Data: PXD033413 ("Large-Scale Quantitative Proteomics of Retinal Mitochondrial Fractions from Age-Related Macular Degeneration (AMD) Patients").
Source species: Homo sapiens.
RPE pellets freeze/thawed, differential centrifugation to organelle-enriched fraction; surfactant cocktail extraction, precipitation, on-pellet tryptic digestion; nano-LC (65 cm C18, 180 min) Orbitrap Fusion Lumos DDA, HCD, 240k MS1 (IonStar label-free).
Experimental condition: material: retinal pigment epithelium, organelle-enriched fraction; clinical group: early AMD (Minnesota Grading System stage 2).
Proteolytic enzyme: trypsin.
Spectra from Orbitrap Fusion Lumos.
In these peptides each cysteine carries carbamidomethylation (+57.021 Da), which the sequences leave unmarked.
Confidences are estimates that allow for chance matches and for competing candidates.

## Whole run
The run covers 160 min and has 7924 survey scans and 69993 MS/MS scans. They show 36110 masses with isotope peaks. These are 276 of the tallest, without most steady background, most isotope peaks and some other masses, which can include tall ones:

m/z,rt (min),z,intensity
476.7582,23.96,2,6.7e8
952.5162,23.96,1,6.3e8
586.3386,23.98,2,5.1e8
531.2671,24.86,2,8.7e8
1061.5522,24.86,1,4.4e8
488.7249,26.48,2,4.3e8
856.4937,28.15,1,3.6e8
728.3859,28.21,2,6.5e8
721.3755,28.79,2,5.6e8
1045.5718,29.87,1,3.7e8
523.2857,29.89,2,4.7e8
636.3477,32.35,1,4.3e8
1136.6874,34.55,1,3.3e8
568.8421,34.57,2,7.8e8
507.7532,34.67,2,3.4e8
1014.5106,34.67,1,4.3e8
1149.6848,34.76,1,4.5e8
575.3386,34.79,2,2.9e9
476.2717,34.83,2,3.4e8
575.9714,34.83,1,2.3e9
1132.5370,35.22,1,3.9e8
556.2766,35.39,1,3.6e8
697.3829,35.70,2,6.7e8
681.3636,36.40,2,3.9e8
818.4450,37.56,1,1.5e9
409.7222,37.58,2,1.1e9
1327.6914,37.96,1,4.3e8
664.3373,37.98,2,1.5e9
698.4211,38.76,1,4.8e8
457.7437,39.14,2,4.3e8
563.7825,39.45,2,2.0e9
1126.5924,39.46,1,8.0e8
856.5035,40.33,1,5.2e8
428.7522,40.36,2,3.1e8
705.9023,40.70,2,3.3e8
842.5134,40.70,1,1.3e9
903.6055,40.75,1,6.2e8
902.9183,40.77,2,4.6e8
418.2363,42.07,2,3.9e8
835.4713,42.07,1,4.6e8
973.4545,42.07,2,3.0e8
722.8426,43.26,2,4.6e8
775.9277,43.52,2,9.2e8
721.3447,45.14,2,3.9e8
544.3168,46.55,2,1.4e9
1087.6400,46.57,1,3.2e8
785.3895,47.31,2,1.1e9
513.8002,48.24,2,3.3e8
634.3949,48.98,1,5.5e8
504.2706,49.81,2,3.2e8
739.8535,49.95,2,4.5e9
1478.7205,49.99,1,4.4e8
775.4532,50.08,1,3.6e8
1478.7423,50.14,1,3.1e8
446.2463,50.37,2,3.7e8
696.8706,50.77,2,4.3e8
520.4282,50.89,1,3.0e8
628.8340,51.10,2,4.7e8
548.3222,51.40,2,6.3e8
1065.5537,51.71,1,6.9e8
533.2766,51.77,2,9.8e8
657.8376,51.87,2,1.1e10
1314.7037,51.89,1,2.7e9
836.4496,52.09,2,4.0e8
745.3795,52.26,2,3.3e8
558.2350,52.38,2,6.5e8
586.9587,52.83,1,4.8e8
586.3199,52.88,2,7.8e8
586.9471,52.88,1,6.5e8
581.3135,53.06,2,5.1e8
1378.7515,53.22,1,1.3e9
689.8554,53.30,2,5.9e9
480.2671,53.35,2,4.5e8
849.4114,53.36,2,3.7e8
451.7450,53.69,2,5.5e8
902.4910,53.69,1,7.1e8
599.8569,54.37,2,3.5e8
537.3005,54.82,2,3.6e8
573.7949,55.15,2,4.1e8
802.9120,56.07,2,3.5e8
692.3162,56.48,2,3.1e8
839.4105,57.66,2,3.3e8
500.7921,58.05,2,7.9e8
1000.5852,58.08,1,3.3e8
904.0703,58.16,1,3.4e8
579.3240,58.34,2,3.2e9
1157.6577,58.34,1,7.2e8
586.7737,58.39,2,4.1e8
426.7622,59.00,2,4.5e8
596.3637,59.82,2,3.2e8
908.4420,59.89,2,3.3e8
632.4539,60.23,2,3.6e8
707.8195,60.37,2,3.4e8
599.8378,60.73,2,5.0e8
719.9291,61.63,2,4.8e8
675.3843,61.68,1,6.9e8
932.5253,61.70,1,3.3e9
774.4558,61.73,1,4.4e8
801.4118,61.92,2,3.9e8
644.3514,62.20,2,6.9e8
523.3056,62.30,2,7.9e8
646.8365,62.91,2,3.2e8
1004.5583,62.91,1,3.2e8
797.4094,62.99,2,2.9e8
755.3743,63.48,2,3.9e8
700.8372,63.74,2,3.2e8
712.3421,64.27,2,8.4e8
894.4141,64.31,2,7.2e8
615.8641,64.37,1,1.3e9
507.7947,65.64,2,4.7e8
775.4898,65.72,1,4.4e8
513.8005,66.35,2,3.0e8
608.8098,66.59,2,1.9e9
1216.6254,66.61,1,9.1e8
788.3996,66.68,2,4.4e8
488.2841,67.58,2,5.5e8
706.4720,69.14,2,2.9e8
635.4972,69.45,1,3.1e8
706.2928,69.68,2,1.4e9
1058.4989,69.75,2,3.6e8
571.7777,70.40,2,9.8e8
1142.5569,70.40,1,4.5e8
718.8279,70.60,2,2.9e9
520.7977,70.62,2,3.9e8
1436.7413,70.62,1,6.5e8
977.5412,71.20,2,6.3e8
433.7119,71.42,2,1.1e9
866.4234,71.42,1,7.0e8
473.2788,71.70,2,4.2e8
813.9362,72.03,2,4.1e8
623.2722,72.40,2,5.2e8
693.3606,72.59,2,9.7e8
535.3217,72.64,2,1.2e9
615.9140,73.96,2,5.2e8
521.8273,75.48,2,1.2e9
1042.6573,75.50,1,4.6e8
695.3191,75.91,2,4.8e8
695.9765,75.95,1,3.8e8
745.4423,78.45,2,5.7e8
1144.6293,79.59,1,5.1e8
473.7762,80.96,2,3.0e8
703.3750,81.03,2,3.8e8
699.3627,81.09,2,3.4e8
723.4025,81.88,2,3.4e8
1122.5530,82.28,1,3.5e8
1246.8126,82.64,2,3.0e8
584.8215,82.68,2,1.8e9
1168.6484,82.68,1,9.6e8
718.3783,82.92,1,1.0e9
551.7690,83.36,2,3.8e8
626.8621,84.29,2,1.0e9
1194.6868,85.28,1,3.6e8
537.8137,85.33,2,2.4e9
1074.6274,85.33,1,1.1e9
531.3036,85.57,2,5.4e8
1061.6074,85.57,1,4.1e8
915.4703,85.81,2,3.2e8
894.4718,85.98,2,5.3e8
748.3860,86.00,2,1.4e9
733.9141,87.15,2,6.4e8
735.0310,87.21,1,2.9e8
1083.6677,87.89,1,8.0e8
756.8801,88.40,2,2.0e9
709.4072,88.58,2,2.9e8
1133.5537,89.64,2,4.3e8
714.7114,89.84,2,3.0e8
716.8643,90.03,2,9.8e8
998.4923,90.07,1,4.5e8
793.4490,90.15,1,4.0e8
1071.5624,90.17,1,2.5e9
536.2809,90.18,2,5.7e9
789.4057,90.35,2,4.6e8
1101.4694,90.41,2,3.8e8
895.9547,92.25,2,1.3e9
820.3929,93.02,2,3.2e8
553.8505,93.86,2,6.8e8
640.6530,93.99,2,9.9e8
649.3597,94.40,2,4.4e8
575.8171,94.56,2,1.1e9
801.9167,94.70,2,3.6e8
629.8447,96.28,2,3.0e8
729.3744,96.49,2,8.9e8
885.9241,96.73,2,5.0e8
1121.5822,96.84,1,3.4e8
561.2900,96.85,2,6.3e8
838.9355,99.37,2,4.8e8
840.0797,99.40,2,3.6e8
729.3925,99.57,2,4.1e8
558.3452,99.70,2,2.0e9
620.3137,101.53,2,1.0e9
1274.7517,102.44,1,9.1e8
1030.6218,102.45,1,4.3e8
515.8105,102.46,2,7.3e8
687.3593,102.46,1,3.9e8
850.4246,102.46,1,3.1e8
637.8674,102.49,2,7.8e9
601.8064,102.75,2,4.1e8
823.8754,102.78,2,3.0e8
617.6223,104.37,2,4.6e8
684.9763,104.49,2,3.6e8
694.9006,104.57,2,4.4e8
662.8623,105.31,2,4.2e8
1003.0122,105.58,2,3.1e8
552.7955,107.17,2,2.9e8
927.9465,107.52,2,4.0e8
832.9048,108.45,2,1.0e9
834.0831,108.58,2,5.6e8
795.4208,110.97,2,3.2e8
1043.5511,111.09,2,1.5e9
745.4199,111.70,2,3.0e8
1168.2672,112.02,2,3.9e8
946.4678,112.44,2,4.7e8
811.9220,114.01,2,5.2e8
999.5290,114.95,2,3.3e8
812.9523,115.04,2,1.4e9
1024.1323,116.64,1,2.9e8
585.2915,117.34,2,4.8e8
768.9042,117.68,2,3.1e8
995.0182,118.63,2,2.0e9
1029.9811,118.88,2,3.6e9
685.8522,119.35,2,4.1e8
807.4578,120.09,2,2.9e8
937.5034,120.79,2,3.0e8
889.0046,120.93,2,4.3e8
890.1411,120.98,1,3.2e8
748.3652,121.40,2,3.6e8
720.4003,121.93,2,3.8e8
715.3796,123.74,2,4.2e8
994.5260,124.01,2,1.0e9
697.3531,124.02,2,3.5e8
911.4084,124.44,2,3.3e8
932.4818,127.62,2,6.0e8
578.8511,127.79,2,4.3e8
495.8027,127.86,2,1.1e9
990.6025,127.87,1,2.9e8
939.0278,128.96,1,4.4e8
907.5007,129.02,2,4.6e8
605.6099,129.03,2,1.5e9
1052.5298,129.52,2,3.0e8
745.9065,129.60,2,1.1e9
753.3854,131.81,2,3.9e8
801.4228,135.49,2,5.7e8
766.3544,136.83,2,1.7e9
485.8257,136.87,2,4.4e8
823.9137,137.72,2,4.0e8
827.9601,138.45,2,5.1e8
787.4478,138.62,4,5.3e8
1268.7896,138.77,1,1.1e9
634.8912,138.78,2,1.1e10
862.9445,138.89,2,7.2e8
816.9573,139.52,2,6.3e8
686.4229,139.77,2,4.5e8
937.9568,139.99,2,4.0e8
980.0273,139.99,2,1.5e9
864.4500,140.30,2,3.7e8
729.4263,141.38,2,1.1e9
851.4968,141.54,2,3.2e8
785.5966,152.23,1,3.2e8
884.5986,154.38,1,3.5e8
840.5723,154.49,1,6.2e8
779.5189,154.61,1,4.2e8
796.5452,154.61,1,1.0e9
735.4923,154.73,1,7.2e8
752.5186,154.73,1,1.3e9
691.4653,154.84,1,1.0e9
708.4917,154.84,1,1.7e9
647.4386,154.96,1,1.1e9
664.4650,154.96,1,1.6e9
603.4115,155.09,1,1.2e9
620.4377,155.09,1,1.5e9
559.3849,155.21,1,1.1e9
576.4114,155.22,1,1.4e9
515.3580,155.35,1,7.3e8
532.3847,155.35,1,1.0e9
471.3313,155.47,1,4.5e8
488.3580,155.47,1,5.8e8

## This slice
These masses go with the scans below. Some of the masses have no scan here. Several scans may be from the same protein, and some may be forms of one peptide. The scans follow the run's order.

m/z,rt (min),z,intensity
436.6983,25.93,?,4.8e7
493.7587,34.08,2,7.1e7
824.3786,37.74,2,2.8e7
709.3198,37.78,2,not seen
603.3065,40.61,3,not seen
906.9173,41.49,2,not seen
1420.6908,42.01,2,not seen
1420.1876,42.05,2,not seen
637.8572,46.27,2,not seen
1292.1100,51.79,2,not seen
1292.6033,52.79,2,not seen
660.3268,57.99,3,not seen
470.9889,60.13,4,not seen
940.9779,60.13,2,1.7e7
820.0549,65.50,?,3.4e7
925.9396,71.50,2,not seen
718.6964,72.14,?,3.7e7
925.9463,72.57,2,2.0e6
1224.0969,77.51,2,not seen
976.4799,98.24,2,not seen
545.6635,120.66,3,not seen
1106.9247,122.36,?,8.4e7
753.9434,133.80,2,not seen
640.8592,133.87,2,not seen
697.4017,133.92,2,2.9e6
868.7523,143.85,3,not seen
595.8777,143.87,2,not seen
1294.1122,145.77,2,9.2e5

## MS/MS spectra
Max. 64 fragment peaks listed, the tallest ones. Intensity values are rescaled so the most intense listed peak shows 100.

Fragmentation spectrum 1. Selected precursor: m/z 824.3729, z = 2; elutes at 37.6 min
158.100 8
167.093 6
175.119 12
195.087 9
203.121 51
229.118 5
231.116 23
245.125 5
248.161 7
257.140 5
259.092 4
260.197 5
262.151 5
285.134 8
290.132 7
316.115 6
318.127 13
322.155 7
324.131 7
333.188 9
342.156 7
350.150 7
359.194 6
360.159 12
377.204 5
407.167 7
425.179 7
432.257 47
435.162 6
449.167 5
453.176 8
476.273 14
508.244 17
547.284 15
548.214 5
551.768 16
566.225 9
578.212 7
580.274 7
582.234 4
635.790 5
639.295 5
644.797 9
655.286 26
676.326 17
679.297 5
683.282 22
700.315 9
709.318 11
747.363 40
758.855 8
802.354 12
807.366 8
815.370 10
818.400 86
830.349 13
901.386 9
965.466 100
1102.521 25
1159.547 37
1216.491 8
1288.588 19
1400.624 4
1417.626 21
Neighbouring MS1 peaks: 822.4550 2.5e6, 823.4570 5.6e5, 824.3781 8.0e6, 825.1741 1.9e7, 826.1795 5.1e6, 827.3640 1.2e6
Possible sequences: {"MVEEGHFAAEDVASR": "very high"}
Protein: Spectrin alpha chain, erythrocytic 1 (SPTA1, P02549)
Ions assigned: y9 965.466, y8 818.400, a2 203.121, y4 432.257, y7 747.363, y11 1159.547, a6 655.286, y10 1102.521, b2 231.116, b6 683.282, y13 1417.626, y12 1288.588, y6 676.326, y10^2 551.768, y5 547.284, b7 830.349, y1 175.119, b3 360.159, a7 802.354, y13^2 709.318, p-H2O^2 815.370, int GH 195.087, y3 333.188, b8 901.386, y12^2 644.797, y13-H2O^2 700.315, b11 1216.491, y14^2 758.855, int EEGH 453.176, int HF 285.134, int GHF 342.156, int EGH 324.131, y11^2 580.274, int EEG 316.115, int GH-CO 167.093, int VE 229.118, y2-NH3 245.125, y2 262.151, int HF-CO 257.140, y12-H2O^2 635.790, int EE 259.092

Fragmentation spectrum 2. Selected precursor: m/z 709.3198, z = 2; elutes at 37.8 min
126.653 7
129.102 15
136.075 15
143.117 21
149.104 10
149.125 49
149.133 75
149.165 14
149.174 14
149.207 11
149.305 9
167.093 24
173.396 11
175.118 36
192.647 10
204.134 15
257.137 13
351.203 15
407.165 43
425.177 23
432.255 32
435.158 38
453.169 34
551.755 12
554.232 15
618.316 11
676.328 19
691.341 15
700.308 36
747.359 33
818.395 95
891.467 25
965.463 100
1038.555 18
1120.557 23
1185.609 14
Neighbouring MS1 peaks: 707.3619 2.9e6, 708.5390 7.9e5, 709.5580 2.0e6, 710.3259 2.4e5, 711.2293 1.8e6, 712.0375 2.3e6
Compared with scan 1, the neutral mass is about 230.11 Da lighter. The peaks in common include scan 1's y1, y4, y6, y7, y8 and y9. Shifted by that mass: that scan's b6 to 453.169 (b4 here).
Possible sequences: {"EEGHFAAEDVASR": "very high"}
Protein: Spectrin alpha chain, erythrocytic 1 (SPTA1, P02549)
Ions assigned: y9 965.463, y8 818.395, b4-H2O 435.158, p-H2O^2 700.308, y1 175.118, b4 453.169, y7 747.359, y4 432.255, a4 425.177, y6 676.328

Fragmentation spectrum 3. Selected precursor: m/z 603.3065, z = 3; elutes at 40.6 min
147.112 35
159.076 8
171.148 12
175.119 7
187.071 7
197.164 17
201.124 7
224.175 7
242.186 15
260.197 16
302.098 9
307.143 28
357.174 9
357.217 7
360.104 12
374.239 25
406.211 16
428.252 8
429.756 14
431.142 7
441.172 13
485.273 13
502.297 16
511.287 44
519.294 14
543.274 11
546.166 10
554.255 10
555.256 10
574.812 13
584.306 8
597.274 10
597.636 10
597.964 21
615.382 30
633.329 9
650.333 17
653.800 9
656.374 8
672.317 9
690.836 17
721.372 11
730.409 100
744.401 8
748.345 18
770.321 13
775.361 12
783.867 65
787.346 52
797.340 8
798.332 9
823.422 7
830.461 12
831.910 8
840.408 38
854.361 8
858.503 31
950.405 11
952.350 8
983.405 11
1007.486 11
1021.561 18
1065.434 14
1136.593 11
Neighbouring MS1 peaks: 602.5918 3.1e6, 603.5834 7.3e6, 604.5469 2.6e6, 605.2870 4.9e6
Possible sequences: {"KLADDEDYKDIQNLK": "very high"}
Protein: Spectrin alpha chain, erythrocytic 1 (SPTA1, P02549)
Ions assigned: y6 730.409, y13^2 783.867, b7 787.346, y8^2 511.287, y14^2 840.408, y1 147.112, y7 858.503, y5 615.382, y3 374.239, y12^2 748.345, y8 1021.561, y11^2 690.836, y4 502.297, y2 260.197, b2 242.186, y7^2 429.756, b7-NH3 770.321, y4-NH3 485.273, int DDE 360.104, b8 950.405, b5 543.274, y9 1136.593, p-NH3^3 597.636, b10^2 597.274, b6 672.317, int ADD 302.098, int DIQ 357.174, int AD-CO 159.076, b4 428.252, int AD 187.071, b2-H2O 224.175, int ADDE 431.142
Another precursor seems to contribute: SSEHINEGETAMLVCK [z=3] - y2 307.143, y3 406.211, b4 441.172, y4 519.294, b5 554.255, y5 650.333, y6 721.372, b7 797.340, b8 854.361, b9 983.405

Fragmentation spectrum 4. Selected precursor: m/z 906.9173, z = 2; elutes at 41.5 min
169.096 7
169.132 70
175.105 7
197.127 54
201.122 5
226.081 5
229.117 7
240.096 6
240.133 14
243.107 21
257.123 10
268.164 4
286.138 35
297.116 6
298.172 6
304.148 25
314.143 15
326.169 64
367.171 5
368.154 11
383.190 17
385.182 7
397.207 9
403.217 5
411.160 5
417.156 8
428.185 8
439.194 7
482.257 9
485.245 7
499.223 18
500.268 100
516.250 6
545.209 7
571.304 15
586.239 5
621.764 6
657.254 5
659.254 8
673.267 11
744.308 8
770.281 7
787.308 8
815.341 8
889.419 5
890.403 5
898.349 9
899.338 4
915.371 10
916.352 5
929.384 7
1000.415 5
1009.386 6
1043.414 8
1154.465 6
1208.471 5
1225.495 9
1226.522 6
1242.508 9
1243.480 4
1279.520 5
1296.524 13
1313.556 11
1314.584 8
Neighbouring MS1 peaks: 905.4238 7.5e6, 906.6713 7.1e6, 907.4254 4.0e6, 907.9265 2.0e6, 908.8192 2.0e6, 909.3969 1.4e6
Possible sequences: {"NQANACQQQQAAPVEGV": "very high"}
Protein: Spectrin alpha chain, erythrocytic 1 (SPTA1, P02549)
Ions assigned: y5 500.268, int PV-CO 169.132, int PVE 326.169, int PV 197.127, y3-H2O 286.138, y3 304.148, b2 243.107, b5 499.223, int PVEG 383.190, y6 571.304, b3 314.143, int AAP 240.133, b12-NH3 1296.524, b12 1313.556, b8 915.371, int QQ 257.123, y5-H2O 482.257, int APVE 397.207, b11 1242.508, b11-NH3 1225.495, b8-NH3 898.349, b7 787.308, b4 428.185, b6 659.254, b9 1043.414, int CQQQ 545.209, int QQQ 385.182, int VE 229.117, int AP 169.096, b7-NH3 770.281, y2 175.105, b3-NH3 297.116, b10-NH3 1154.465, b2-NH3 226.081, b4-NH3 411.160, y4 403.217, int VE-CO 201.122, int APV 268.164

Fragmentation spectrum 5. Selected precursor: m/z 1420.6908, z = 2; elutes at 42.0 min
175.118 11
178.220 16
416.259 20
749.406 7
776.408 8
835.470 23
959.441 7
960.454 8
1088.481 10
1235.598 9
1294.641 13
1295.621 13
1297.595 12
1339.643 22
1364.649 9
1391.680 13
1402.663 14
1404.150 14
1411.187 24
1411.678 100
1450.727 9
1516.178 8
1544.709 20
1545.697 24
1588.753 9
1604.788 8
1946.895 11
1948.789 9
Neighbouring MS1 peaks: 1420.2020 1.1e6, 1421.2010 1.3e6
Possible sequences: {"QKGTQLHEANQQLQFENNAEDLQR with an M+1 precursor": "high"}
Protein: Spectrin alpha chain, erythrocytic 1 (SPTA1, P02549)
Ions assigned: p-NH3^2 1411.678, p-H2O^2 1411.187, y3 416.259, y1 175.118, y9 1088.481, b11 1235.598, b7-NH3 776.408, b14 1604.788, y8 959.441

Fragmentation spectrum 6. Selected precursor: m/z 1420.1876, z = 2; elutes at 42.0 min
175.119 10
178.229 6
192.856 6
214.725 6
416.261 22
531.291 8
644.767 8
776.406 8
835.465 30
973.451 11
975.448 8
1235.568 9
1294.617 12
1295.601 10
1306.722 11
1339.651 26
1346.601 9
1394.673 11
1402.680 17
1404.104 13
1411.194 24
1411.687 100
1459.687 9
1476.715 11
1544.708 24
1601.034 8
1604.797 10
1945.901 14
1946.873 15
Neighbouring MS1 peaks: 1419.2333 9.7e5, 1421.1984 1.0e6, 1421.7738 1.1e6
Possible sequences: {"QKGTQLHEANQQLQFENNAEDLQR": "low"}
Protein: Spectrin alpha chain, erythrocytic 1 (SPTA1, P02549), if the peptide is right
Ions assigned: p-NH3^2 1411.687, p-H2O^2 1411.194, y3 416.261, y12 1476.715, b14 1604.797, y1 175.119, y10 1235.568, y11-NH3 1346.601, y12-NH3 1459.687, y4 531.291, b7-NH3 776.406

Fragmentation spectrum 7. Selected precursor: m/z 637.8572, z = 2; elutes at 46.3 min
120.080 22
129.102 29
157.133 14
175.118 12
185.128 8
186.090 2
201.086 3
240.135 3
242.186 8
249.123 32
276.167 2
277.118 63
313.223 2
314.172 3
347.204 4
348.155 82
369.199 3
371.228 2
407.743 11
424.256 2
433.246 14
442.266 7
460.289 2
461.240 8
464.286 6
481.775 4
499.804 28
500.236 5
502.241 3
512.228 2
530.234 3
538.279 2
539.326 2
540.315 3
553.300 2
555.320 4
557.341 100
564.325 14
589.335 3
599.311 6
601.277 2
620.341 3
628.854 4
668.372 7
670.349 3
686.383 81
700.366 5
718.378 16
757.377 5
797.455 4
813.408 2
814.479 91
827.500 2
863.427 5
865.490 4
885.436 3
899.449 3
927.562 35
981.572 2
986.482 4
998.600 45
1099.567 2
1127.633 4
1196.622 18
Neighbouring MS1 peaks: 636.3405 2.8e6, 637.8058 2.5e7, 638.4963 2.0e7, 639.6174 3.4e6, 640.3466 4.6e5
Possible sequences: {"FEALKEPLATR": "very high"}
Protein: Spectrin alpha chain, erythrocytic 1 (SPTA1, P02549)
Ions assigned: y5 557.341, y7 814.479, b3 348.155, y6 686.383, b2 277.118, y9 998.600, y8 927.562, a2 249.123, y9^2 499.804, imm(F) 120.080, b6 718.378, int AL-CO 157.133, a4 433.246, y10^2 564.325, y1 175.118, y7^2 407.743, int AL 185.128, int LK 242.186, b4 461.240, int EALK 442.266, y6-H2O 668.372, y8^2 464.286, b6-H2O 700.366, y10-H2O^2 555.320, y3 347.204, p-H2O^2 628.854, y7-NH3 797.455, y10 1127.633, int EA 201.086, y5-NH3 540.315, b5 589.335, int EAL 314.172, int LKE 371.228, y2 276.167, int ALK 313.223, y9-NH3 981.572, y4 460.289, y5-H2O 539.326

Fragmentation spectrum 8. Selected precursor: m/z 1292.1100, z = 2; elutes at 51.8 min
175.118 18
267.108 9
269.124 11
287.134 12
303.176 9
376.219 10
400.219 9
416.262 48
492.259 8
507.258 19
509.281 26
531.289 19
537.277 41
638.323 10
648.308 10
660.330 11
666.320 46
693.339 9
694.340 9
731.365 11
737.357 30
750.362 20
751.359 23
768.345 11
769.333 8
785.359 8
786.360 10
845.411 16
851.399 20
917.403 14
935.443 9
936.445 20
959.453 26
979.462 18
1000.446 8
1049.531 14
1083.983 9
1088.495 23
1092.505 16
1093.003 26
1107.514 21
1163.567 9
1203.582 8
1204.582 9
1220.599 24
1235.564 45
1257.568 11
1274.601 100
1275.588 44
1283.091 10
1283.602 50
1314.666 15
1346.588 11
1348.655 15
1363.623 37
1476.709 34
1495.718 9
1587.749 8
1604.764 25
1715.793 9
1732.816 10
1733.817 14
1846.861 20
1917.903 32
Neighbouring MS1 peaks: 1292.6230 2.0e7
Possible sequences: {"GTQLHEANQQLQFENNAEDLQR": "very high"}
Protein: Spectrin alpha chain, erythrocytic 1 (SPTA1, P02549)
Ions assigned: p-NH3^2 1283.602, y3 416.262, b6 666.320, y10 1235.564, b5 537.277, y11 1363.623, y12 1476.709, y16 1917.903, b7 737.357, y8 959.453, a5 509.281, y18^2 13C 1093.003, y13 1604.764, b11 1220.599, y9 1088.495, b10 1107.514, b8 851.399, y15 1846.861, y4 531.289, b9 979.462, y1 175.118, y7 845.411, y18^2 1092.505, b12 1348.655, y14 13C 1733.817, b3 287.134, y11-NH3 1346.588, b3-H2O 269.124, y5 660.330, y6 731.365, a6 638.323, y14 1732.816, b6-H2O 648.308, b4 400.219, int HE 267.108, b11-NH3 13C 1204.582, b13 1495.718, y14-NH3 1715.793, y2 303.176, y18-NH3^2 1083.983, b11-NH3 1203.582, y13-NH3 1587.749

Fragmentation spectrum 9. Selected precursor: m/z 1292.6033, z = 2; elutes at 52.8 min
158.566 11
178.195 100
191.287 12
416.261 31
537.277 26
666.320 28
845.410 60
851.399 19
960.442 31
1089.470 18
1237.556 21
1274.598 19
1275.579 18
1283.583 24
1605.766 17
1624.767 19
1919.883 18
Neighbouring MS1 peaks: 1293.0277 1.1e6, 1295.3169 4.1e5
Relative to scan 8, this peptide measures about 0.99 Da heavier. The peaks in common include that scan's b5, b6, b8, y3 and y7. Moved by the same mass: that scan's y8 to 960.442, y9 to 1089.470.
Possible sequences: {"GTQLHEANQQLQFEN[Deamidated]NAEDLQR": "high"}
Protein: Spectrin alpha chain, erythrocytic 1 (SPTA1, P02549)
Ions assigned: y7 845.410, y3 416.261, y8 960.442, b6 666.320, b5 537.277, b14 1624.767, b8 851.399, y9 1089.470

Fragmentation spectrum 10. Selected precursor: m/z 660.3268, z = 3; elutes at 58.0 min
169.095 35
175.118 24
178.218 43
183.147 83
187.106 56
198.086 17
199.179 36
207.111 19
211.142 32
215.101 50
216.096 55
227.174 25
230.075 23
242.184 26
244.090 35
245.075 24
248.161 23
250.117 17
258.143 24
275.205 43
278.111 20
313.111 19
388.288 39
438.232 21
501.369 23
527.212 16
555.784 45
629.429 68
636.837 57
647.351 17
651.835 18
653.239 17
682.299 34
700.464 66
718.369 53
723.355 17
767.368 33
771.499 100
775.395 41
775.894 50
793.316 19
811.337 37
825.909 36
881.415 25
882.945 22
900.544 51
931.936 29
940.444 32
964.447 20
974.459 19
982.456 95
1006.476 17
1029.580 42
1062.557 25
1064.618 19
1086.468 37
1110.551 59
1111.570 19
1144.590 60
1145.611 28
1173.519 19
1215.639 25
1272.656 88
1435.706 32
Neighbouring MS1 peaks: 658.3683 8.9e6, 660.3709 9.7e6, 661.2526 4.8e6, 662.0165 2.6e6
Possible sequences: {"VDNTNYGADEEAAGALLKK": "very high"}
Protein: Spectrin alpha chain, erythrocytic 1 (SPTA1, P02549)
Ions assigned: y8 771.499, y13 1272.656, y6 629.429, y7 700.464, y11 1144.590, y13^2 636.837, a2 187.106, int NT 216.096, y14^2 718.369, y9 900.544, b2 215.101, y15^2 13C 775.894, y2 275.205, y10 1029.580, y15^2 775.395, y3 388.288, y16^2 825.909, int LL-CO 199.179, int GAD 244.090, y18^2 940.444, y14 1435.706, y18-NH3^2 931.936, int LK 242.184, int LL 227.174, y12 1215.639, int DE 245.075, int DN 230.075, y4 501.369, y17^2 882.945, int NY 278.111, int NY-CO 250.117, int NT-H2O 198.086, b5-NH3 527.212

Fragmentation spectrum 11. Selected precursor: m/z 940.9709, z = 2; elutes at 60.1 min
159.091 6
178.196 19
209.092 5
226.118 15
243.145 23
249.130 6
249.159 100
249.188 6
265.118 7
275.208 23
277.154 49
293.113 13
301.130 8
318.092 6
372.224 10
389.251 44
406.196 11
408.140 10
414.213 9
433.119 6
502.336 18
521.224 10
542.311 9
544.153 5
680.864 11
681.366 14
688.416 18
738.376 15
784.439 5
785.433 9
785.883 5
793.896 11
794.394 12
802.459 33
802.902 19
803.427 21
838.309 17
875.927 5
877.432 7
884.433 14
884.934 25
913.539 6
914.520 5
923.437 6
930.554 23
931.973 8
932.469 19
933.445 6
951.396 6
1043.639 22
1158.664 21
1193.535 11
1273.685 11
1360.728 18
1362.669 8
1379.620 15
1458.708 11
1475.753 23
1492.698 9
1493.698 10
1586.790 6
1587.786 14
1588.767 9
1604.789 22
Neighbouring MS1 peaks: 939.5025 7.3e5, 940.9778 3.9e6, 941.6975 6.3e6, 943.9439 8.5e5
Possible sequences: {"LYEDSDDLKNWINKK": "very high"}
Protein: Spectrin alpha chain, erythrocytic 1 (SPTA1, P02549)
Ions assigned: a2 249.159, b2 277.154, y3 389.251, y6 802.459, y14^2 13C 884.934, y7 930.554, y2 275.208, y12 1475.753, int KN 243.145, y13 1604.789, y8 1043.639, y9 1158.664, p-NH3^2 932.469, y13^2 802.902, y11 1360.728, y4 502.336, y5 688.416, b7 838.309, b11 1379.620, y12^2 738.376, y14^2 884.433, y11^2 13C 681.366, int YE 293.113, y13-NH3^2 794.394, b10 1193.535, y11^2 680.864, y13-H2O^2 793.896, y10 1273.685, b3 406.196, b12 13C 1493.698, y3-NH3 372.224, int YED 408.140, b4 521.224, int LKNW 542.311, y6-NH3 785.433, b12 1492.698, int NWI 414.213, p-H2O^2 931.973, int NW 301.130, int YE-CO 265.118, int DSDD 433.119, y13-H2O 1586.790, b8 951.396, imm(W) 159.091, int DSD 318.092, y14-NH3^2 875.927

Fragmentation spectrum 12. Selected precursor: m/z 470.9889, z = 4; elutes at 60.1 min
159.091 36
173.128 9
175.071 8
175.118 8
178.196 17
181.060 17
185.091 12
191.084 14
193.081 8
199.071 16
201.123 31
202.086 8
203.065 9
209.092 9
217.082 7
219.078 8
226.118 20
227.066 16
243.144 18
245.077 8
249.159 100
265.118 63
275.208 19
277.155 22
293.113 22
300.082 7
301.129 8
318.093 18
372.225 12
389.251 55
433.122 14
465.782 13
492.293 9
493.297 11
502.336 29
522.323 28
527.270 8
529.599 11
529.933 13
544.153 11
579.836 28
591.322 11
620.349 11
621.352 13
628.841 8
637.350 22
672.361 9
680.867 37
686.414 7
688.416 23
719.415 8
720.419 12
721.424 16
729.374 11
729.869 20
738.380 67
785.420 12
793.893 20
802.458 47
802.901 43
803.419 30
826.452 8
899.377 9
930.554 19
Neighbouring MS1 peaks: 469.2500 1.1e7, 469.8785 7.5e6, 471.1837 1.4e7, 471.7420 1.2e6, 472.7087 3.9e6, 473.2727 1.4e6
The same neutral mass as scan 11, at another charge and at about the same time. The peaks in common include scan 11's y3, y4, y5, y6, y7, y11^2, y12^2 and y13^2.
Possible sequences: {"LYEDSDDLKNWINKK": "very high"}
Protein: Spectrin alpha chain, erythrocytic 1 (SPTA1, P02549)
Ions assigned: a2 249.159, y12^2 738.380, int YE-CO 265.118, y3 389.251, y6 802.458, y13^2 802.901, y11^2 680.867, imm(W) 159.091, y4 502.336, y9^2 579.836, y8^2 522.323, y5 688.416, b2 277.155, y10^2 637.350, int YE 293.113, y12-NH3^2 729.869, y13-H2O^2 793.893, y2 275.208, y7 930.554, int DSD 318.093, int KN 243.144, int ED-H2O 227.066, int DSDD 433.122, y7^2 465.782, y3-NH3 372.225, y12-H2O^2 729.374, int DS 203.065, y10-NH3^2 628.841, int DS-CO 175.071, int NW 301.129, int ED 245.077, int DSD-H2O 300.082, int ED-CO 217.082

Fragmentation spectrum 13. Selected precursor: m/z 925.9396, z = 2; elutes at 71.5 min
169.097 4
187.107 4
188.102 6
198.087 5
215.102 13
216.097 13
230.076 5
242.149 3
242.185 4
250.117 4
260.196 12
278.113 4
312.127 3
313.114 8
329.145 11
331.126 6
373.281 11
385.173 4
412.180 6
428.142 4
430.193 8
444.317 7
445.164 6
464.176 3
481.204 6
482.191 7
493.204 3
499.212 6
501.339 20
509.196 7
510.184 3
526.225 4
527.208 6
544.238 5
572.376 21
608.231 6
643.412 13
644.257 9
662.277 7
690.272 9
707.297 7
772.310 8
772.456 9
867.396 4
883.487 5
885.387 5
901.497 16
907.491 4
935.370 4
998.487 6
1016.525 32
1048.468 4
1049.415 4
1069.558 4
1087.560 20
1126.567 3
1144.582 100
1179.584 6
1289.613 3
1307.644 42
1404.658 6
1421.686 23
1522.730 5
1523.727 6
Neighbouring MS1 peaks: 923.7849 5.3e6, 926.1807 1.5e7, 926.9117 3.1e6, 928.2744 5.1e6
Relative to scan 10, the neutral mass is about 128.09 Da lighter. Shared peaks include scan 10's b2. Moved by the same mass: that scan's y3 to 260.196 (y2 here), y4 to 373.281 (y3 here), y6 to 501.339 (y5 here), y7 to 572.376 (y6 here), y8 to 643.412 (y7 here).
Possible sequences: {"VDNTNYGADEEAAGALLK": "very high"}
Protein: Spectrin alpha chain, erythrocytic 1 (SPTA1, P02549)
Ions assigned: y12 1144.582, y13 1307.644, y10 1016.525, y14 1421.686, y6 572.376, y11 1087.560, y5 501.339, y9 901.497, int NT 216.097, b2 215.102, y7 643.412, y2 260.196, y3 373.281, b3 329.145, y8 772.456, b6-NH3 690.272, int DNT-H2O 313.114, b4 430.193, b6 707.297, y4 444.317, b4-H2O 412.180, b5-NH3 527.208, int DNTN 445.164, int NT-CO 188.102, int DNT 331.126, y15 13C 1523.727, y14-NH3 1404.658, y15 1522.730, b5 544.238, int DN 230.076, int NT-H2O 198.087, y9-H2O 883.487, a2 187.107, y17-H2O^2 867.396, int NY 278.113, int NY-CO 250.117, b5-H2O 526.225, y11-H2O 1069.558, y2-H2O 242.185, int GAL 242.149, int NTNY 493.204, y12-H2O 1126.567

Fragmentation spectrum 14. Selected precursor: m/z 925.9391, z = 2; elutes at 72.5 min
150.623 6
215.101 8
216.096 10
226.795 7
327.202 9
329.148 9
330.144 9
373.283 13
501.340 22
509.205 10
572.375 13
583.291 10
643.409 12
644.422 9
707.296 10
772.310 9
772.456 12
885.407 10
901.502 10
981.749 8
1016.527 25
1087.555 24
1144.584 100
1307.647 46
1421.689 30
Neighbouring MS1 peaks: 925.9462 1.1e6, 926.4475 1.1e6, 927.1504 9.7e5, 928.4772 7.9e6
The same precursor as scan 13. Recurring here: scan 13's y7, y8, y9, y10, y11, y12, y13 and y14.
Possible sequences: {"VDNTNYGADEEAAGALLK": "very high"}
Protein: Spectrin alpha chain, erythrocytic 1 (SPTA1, P02549)
Ions assigned: y12 1144.584, y13 1307.647, y14 1421.689, y10 1016.527, y11 1087.555, y5 501.340, y3 373.283, y6 572.375, y8 772.456, y7 643.409, b6 707.296, int NT 216.096, y9 901.502, b3 329.148, b2 215.101

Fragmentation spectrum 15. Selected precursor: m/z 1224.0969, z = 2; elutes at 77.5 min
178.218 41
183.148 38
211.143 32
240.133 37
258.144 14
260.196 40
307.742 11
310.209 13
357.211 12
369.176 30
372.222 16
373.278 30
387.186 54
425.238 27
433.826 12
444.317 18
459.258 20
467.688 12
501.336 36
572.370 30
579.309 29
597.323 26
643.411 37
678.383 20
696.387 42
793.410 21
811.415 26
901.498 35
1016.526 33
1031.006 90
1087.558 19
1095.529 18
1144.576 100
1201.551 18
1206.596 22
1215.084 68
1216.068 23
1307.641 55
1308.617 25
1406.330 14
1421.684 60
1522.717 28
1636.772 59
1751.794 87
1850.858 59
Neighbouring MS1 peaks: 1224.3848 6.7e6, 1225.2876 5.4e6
Relative to scan 13, the neutral mass is about 596.31 Da heavier. Recurring here: scan 13's y7, y9, y10, y11, y12, y13, y14 and y15. Shifted by that mass: that scan's b2 to 811.415 (b7 here).
Possible sequences: {"EKEPIVDNTNYGADEEAAGALLK": "very high"}
Protein: Spectrin alpha chain, erythrocytic 1 (SPTA1, P02549)
Ions assigned: y12 1144.576, y20^2 1031.006, y17 1751.794, p-H2O^2 1215.084, y14 1421.684, y18 1850.858, y16 1636.772, y13 1307.641, b3 387.186, b6 696.387, y2 260.196, int PI-CO 183.148, b2-H2O 240.133, y7 643.411, y5 501.336, y9 901.498, y10 1016.526, int PI 211.143, b3-H2O 369.176, y3 373.278, y6 572.370, b5-H2O 579.309, y15 1522.717, int PIVD 425.238, b5 597.323, b7 811.415, b7-H2O 793.410, b6-H2O 678.383, y11 1087.558, y4 444.317, y21^2 1095.529, b2 258.144, int PIV 310.209

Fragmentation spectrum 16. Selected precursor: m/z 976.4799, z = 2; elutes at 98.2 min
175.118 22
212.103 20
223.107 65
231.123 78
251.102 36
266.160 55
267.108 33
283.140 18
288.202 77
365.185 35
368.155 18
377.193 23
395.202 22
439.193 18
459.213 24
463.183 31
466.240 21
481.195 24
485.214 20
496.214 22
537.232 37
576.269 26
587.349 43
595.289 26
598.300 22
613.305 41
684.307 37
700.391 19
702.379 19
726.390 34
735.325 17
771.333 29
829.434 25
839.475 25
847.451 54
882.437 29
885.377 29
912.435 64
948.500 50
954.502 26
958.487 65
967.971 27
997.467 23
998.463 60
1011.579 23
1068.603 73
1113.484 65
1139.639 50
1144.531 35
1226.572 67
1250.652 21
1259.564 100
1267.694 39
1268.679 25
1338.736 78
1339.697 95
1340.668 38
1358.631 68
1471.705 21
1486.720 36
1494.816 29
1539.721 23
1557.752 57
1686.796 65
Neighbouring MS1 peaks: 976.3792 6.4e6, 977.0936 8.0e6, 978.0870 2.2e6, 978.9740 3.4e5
Possible sequences: {"KHEAFLLDLNSFGDSMK": "very high"}
Protein: Spectrin alpha chain, erythrocytic 1 (SPTA1, P02549)
Ions assigned: y11 1226.572, y10 1113.484, y15 1686.796, y16^2 912.435, y9 998.463, y14 1557.752, b2 266.160, b5 613.305, y6 684.307, y5 537.232, y13 1486.720, y3 365.185, b6 726.390, y4-NH3 463.183, y7 771.333, y8 885.377, p-NH3^2 967.971, b8 954.502, b7 839.475, b3-H2O 377.193, b3 395.202, b11-H2O 1250.652, b4 466.240, int HEAF 485.214
Another precursor seems to contribute: EGAAGAGVAQAGPLVDGELLR [z=2] - y1 175.118, y2 288.202, y5 587.349, y6 702.379, y9 1011.579, y10 1068.603, y11 1139.639, y12 1267.694, y13 1338.736, y15 1494.816

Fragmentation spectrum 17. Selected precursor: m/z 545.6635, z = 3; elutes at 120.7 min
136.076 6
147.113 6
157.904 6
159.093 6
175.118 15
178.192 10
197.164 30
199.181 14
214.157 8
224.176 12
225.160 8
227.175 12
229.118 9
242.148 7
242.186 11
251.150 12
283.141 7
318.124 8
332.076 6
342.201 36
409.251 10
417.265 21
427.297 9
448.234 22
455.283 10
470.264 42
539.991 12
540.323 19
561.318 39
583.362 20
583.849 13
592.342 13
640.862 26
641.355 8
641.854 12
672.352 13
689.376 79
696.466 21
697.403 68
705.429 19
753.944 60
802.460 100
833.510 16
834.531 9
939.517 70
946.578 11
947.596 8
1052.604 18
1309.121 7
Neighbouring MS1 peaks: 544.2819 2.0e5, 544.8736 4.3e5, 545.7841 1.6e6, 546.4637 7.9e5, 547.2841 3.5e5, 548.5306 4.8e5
Possible sequences: {"KLLDLLHLQLICR": "very high"}
Protein: Spectrin alpha chain, erythrocytic 1 (SPTA1, P02549)
Ions assigned: y6 802.460, y5 689.376, y7 939.517, y11^2 697.403, y12^2 753.944, y7^2 470.264, y4 561.318, int LLD 342.201, y10^2 640.862, y3 448.234, b6 696.466, b7^2 417.265, p-NH3^3 13C 540.323, y8 1052.604, y1 175.118, int LL-CO 199.181, y5-NH3 672.352, p-NH3^3 539.991, int LH 251.150, b2-H2O 224.176, int LL 227.175, b2 242.186, int LD 229.118, b2-NH3 225.160, y2-NH3 318.124, int LQ 242.148

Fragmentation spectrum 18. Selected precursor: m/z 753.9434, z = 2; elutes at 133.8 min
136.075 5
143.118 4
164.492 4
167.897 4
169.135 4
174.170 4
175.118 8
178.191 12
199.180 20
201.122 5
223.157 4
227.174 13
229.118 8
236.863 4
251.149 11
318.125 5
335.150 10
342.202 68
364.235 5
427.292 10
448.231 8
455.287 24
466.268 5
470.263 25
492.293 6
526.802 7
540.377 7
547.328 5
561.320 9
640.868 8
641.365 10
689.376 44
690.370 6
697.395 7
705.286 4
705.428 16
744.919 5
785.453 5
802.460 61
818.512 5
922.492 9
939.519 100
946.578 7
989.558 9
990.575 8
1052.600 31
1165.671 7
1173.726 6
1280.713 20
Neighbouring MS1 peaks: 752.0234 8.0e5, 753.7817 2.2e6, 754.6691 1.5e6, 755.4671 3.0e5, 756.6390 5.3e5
Against scan 17, this peptide measures about 128.10 Da lighter. The peaks in common include scan 17's y4, y5, y6, y7, y7^2, y8, y10^2 and y11^2.
Possible sequences: {"LLDLLHLQLICR": "very high"}
Protein: Spectrin alpha chain, erythrocytic 1 (SPTA1, P02549)
Ions assigned: y7 939.519, b3 342.202, y6 802.460, y5 689.376, y8 1052.600, y7^2 470.263, b4 455.287, y10 1280.713, a2 199.180, b6 705.428, b2 227.174, int LH 251.149, y10^2 13C 641.365, a4 427.292, y2 335.150, y4 561.320, y7-NH3 922.492, y1 175.118, y10^2 640.868, int LD 229.118, y3 448.231, b8 946.578, y9 1165.671, y8^2 526.802, y11^2 697.395, int LHLQ 492.293, b7 818.512, y2-NH3 318.125, int LD-CO 201.122, int LLH 364.235, int LH-CO 223.157

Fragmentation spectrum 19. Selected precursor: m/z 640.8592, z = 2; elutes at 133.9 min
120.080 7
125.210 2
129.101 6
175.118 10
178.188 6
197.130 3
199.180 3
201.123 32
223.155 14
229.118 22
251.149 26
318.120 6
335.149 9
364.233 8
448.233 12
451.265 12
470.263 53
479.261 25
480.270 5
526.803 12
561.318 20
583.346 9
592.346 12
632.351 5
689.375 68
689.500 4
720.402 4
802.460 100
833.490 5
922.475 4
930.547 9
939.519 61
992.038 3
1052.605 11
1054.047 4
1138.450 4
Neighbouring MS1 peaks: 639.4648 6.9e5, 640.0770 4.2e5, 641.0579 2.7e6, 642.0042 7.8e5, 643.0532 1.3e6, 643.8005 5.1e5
Against scan 18, this peptide measures about 226.17 Da lighter. Recurring here: that scan's y3, y4, y5, y6, y7, y7^2, y8 and y8^2. Moved by the same mass: that scan's b4 to 229.118 (b2 here), b6 to 479.261 (b4 here), b7 to 592.346 (b5 here), b8 to 720.402 (b6 here).
Possible sequences: {"DLLHLQLICR": "very high"}
Protein: Spectrin alpha chain, erythrocytic 1 (SPTA1, P02549)
Ions assigned: y6 802.460, y5 689.375, y7 939.519, y7^2 470.263, a2 201.123, int LH 251.149, b4 479.261, b2 229.118, y4 561.318, int LH-CO 223.155, y8^2 526.803, b5 592.346, y3 448.233, a4 451.265, y8 1052.605, y1 175.118, y2 335.149, y9^2 583.346, int LLH 364.233, y2-NH3 318.120, p-NH3^2 632.351, b7 833.490, b6 720.402

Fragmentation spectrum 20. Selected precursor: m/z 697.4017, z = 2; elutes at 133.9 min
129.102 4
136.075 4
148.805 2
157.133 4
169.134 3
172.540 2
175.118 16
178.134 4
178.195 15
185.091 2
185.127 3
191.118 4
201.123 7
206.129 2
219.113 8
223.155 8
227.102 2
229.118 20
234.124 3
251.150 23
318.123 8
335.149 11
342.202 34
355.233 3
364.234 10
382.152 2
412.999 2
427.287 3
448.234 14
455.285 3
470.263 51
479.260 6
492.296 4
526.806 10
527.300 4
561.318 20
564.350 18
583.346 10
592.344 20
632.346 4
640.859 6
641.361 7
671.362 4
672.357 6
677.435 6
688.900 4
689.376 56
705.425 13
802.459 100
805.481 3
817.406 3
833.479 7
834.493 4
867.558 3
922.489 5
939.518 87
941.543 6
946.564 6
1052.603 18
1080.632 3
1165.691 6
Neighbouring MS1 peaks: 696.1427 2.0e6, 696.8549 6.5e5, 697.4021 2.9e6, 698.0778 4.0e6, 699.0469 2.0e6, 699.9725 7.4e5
Relative to scan 18, this peptide measures about 113.08 Da lighter. The peaks in common include scan 18's y5, y6, y7, y7^2, y8, y8^2, y9 and y10^2. Shifted by that mass: scan 18's b3 to 229.118 (b2 here), b4 to 342.202 (b3 here), b6 to 592.344 (b5 here), b7 to 705.425 (b6 here), b8 to 833.479 (b7 here).
Possible sequences: {"LDLLHLQLICR": "very high"}
Protein: Spectrin alpha chain, erythrocytic 1 (SPTA1, P02549)
Ions assigned: y6 802.459, y7 939.518, y5 689.376, y7^2 470.263, b3 342.202, int LH 251.150, b5 592.344, y4 561.318, b2 229.118, y8 1052.603, a5 564.350, y1 175.118, y3 448.234, b6 705.425, y2 335.149, y9^2 583.346, y8^2 526.806, int LLH 364.234, int LH-CO 223.155, y2-NH3 318.123, y10^2 13C 641.361, a2 201.123, b7 833.479, int DLLH 479.260, a6 677.435, b8 946.564, y10^2 640.859, y9 1165.691, y7-NH3 922.489, y10-NH3^2 632.346, b4 455.285, int LQL 355.233

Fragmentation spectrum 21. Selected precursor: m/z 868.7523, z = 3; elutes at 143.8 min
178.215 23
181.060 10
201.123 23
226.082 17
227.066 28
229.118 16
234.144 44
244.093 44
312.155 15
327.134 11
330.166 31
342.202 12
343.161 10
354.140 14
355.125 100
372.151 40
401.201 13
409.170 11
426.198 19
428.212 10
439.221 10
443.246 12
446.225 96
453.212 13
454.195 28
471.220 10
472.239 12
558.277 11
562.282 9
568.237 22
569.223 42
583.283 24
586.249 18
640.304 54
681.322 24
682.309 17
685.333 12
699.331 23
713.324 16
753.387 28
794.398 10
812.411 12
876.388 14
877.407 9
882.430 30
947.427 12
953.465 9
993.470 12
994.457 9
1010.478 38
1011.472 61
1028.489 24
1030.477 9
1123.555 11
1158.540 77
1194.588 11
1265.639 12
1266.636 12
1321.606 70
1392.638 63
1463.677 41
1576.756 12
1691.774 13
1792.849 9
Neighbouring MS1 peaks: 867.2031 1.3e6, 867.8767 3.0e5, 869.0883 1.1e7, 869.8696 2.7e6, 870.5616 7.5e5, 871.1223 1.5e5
Possible sequences: {"QDQVDILTDLAAYFEEIGHPDSK": "very high"}
Protein: Spectrin alpha chain, erythrocytic 1 (SPTA1, P02549)
Ions assigned: b3-NH3 355.125, y4 446.225, y10 1158.540, y11 1321.606, y12 1392.638, y9 1011.472, y6 640.304, b2 244.093, y2 234.144, b5-NH3 569.223, y13 1463.677, b3 372.151, b9-H2O 1010.478, int LTD 330.166, y8 882.430, b4-NH3 454.195, b2-NH3 227.066, y7 753.387, y5 583.283, b9 1028.489, b6-H2O 681.322, b6 699.331, int DI-CO 201.123, b5-H2O 568.237, b5 586.249, b2-H2O 226.082, b6-NH3 682.309, int DI 229.118, int LTD-H2O 312.155, b3-H2O 354.140, int TDLA 401.201, b4-H2O 453.212, b12-H2O 13C 1266.636, b7 812.411, int DIL 342.202, y9-H2O 993.470, y14 1576.756, b12-H2O 1265.639, int DILT 443.246, b11-H2O 1194.588, b10-H2O 1123.555, y4-H2O 428.212, int DQV 343.161, b4 471.220, b7-H2O 794.398, y17^2 953.465, y16 1792.849

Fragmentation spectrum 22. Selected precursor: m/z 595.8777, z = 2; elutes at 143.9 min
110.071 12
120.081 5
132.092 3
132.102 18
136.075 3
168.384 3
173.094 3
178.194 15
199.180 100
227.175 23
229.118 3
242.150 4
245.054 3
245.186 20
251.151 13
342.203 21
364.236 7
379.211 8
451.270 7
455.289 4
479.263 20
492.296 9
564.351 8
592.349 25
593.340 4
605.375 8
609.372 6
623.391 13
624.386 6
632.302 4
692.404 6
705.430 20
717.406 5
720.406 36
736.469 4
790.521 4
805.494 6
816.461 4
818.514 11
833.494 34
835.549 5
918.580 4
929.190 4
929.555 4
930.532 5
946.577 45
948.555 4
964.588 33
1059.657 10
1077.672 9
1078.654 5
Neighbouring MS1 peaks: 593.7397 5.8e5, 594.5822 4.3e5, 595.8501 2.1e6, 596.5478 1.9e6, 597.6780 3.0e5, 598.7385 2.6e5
Against scan 18, the neutral mass is about 316.13 Da lighter. Recurring here: scan 18's b2, b3, b4, b6, b7 and b8. Moved by the same mass: scan 18's y3 to 132.102 (y1 here), y4 to 245.186 (y2 here), y7 to 623.391 (y5 here), y8 to 736.469 (y6 here), y10 to 964.588 (y8 here).
Possible sequences: {"LLDLLHLQLI": "very high"}
Protein: Spectrin alpha chain, erythrocytic 1 (SPTA1, P02549)
Ions assigned: a2 199.180, b8 946.577, y8 964.588, b2 227.175, b3 342.203, y2 245.186, b6 705.430, int DLLH 479.263, y1 132.102, y5 623.391, int LH 251.151, imm(H) 110.071, b7 818.514, b9 1059.657, y9 1077.672, int LHLQ 492.296, int HLQ 379.211, int LLH 364.236, int LQ 242.150, a8 918.580, a7 790.521, b8-NH3 929.555, b4 455.289, y6 736.469, int LD 229.118

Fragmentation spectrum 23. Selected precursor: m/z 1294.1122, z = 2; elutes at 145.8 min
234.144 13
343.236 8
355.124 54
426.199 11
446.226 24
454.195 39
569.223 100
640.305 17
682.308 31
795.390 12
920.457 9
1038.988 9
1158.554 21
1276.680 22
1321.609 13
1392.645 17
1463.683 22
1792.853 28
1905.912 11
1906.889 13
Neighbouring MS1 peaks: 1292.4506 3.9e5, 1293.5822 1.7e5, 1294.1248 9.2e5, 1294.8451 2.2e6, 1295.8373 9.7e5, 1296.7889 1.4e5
Against scan 21, the neutral mass is about 17.03 Da lighter. Recurring here: scan 21's y2, y4, y6, y10, y11, y12, y13 and y16. Moved by the same mass: that scan's b3 to 355.124, b4 to 454.195, b5 to 569.223, b6 to 682.308, b7 to 795.390.
Possible sequences: {"[Gln->pyro-Glu]-QDQVDILTDLAAYFEEIGHPDSK": "very high"}
Protein: Spectrin alpha chain, erythrocytic 1 (SPTA1, P02549)
Ions assigned: b5 569.223, b3 355.124, b4 454.195, b6 682.308, y16 1792.853, y4 446.226, y13 1463.683, y10 1158.554, y6 640.305, y12 1392.645, y11 1321.609, y2 234.144, b7 795.390, a4 426.199, y17 1905.912

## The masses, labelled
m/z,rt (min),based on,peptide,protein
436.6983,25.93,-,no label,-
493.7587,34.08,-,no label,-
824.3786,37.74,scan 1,MVEEGHFAAEDVASR,SPTA1
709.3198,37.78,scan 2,EEGHFAAEDVASR,SPTA1
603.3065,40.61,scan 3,KLADDEDYKDIQNLK,SPTA1
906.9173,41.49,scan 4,NQANACQQQQAAPVEGV,SPTA1
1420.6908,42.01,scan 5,QKGTQLHEANQQLQFENNAEDLQR with an M+1 precursor,SPTA1
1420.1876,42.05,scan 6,QKGTQLHEANQQLQFENNAEDLQR (uncertain),"SPTA1, if the peptide is right"
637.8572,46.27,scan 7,FEALKEPLATR,SPTA1
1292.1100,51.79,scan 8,GTQLHEANQQLQFENNAEDLQR,SPTA1
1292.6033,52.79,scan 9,GTQLHEANQQLQFEN[Deamidated]NAEDLQR,SPTA1
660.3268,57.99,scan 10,VDNTNYGADEEAAGALLKK,SPTA1
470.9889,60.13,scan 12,LYEDSDDLKNWINKK,SPTA1
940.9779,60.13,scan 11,LYEDSDDLKNWINKK,SPTA1
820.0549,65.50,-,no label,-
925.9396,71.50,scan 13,VDNTNYGADEEAAGALLK,SPTA1
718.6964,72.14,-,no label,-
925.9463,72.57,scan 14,VDNTNYGADEEAAGALLK,SPTA1
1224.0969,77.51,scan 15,EKEPIVDNTNYGADEEAAGALLK,SPTA1
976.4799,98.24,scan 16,KHEAFLLDLNSFGDSMK,SPTA1
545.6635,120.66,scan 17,KLLDLLHLQLICR,SPTA1
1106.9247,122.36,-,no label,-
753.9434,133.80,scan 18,LLDLLHLQLICR,SPTA1
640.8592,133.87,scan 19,DLLHLQLICR,SPTA1
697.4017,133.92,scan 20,LDLLHLQLICR,SPTA1
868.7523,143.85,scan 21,QDQVDILTDLAAYFEEIGHPDSK,SPTA1
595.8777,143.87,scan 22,LLDLLHLQLI,SPTA1
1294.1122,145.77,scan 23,[Gln->pyro-Glu]-QDQVDILTDLAAYFEEIGHPDSK,SPTA1

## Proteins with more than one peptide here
- Scans 1, 2, 3, 4, 5, 7, 8, 9, 10, 11, 12, 13, 14, 15, 16, 17, 18, 19, 20, 21, 22 and 23: 18 peptides of Spectrin alpha chain, erythrocytic 1 (SPTA1, P02549). These scans cover residues 587-601, 603-617, 678-701, 740-762, 775-785, 788-800, 859-873, 917-956 and 960-976 of its 2419 residues. Scan 6 may belong here too.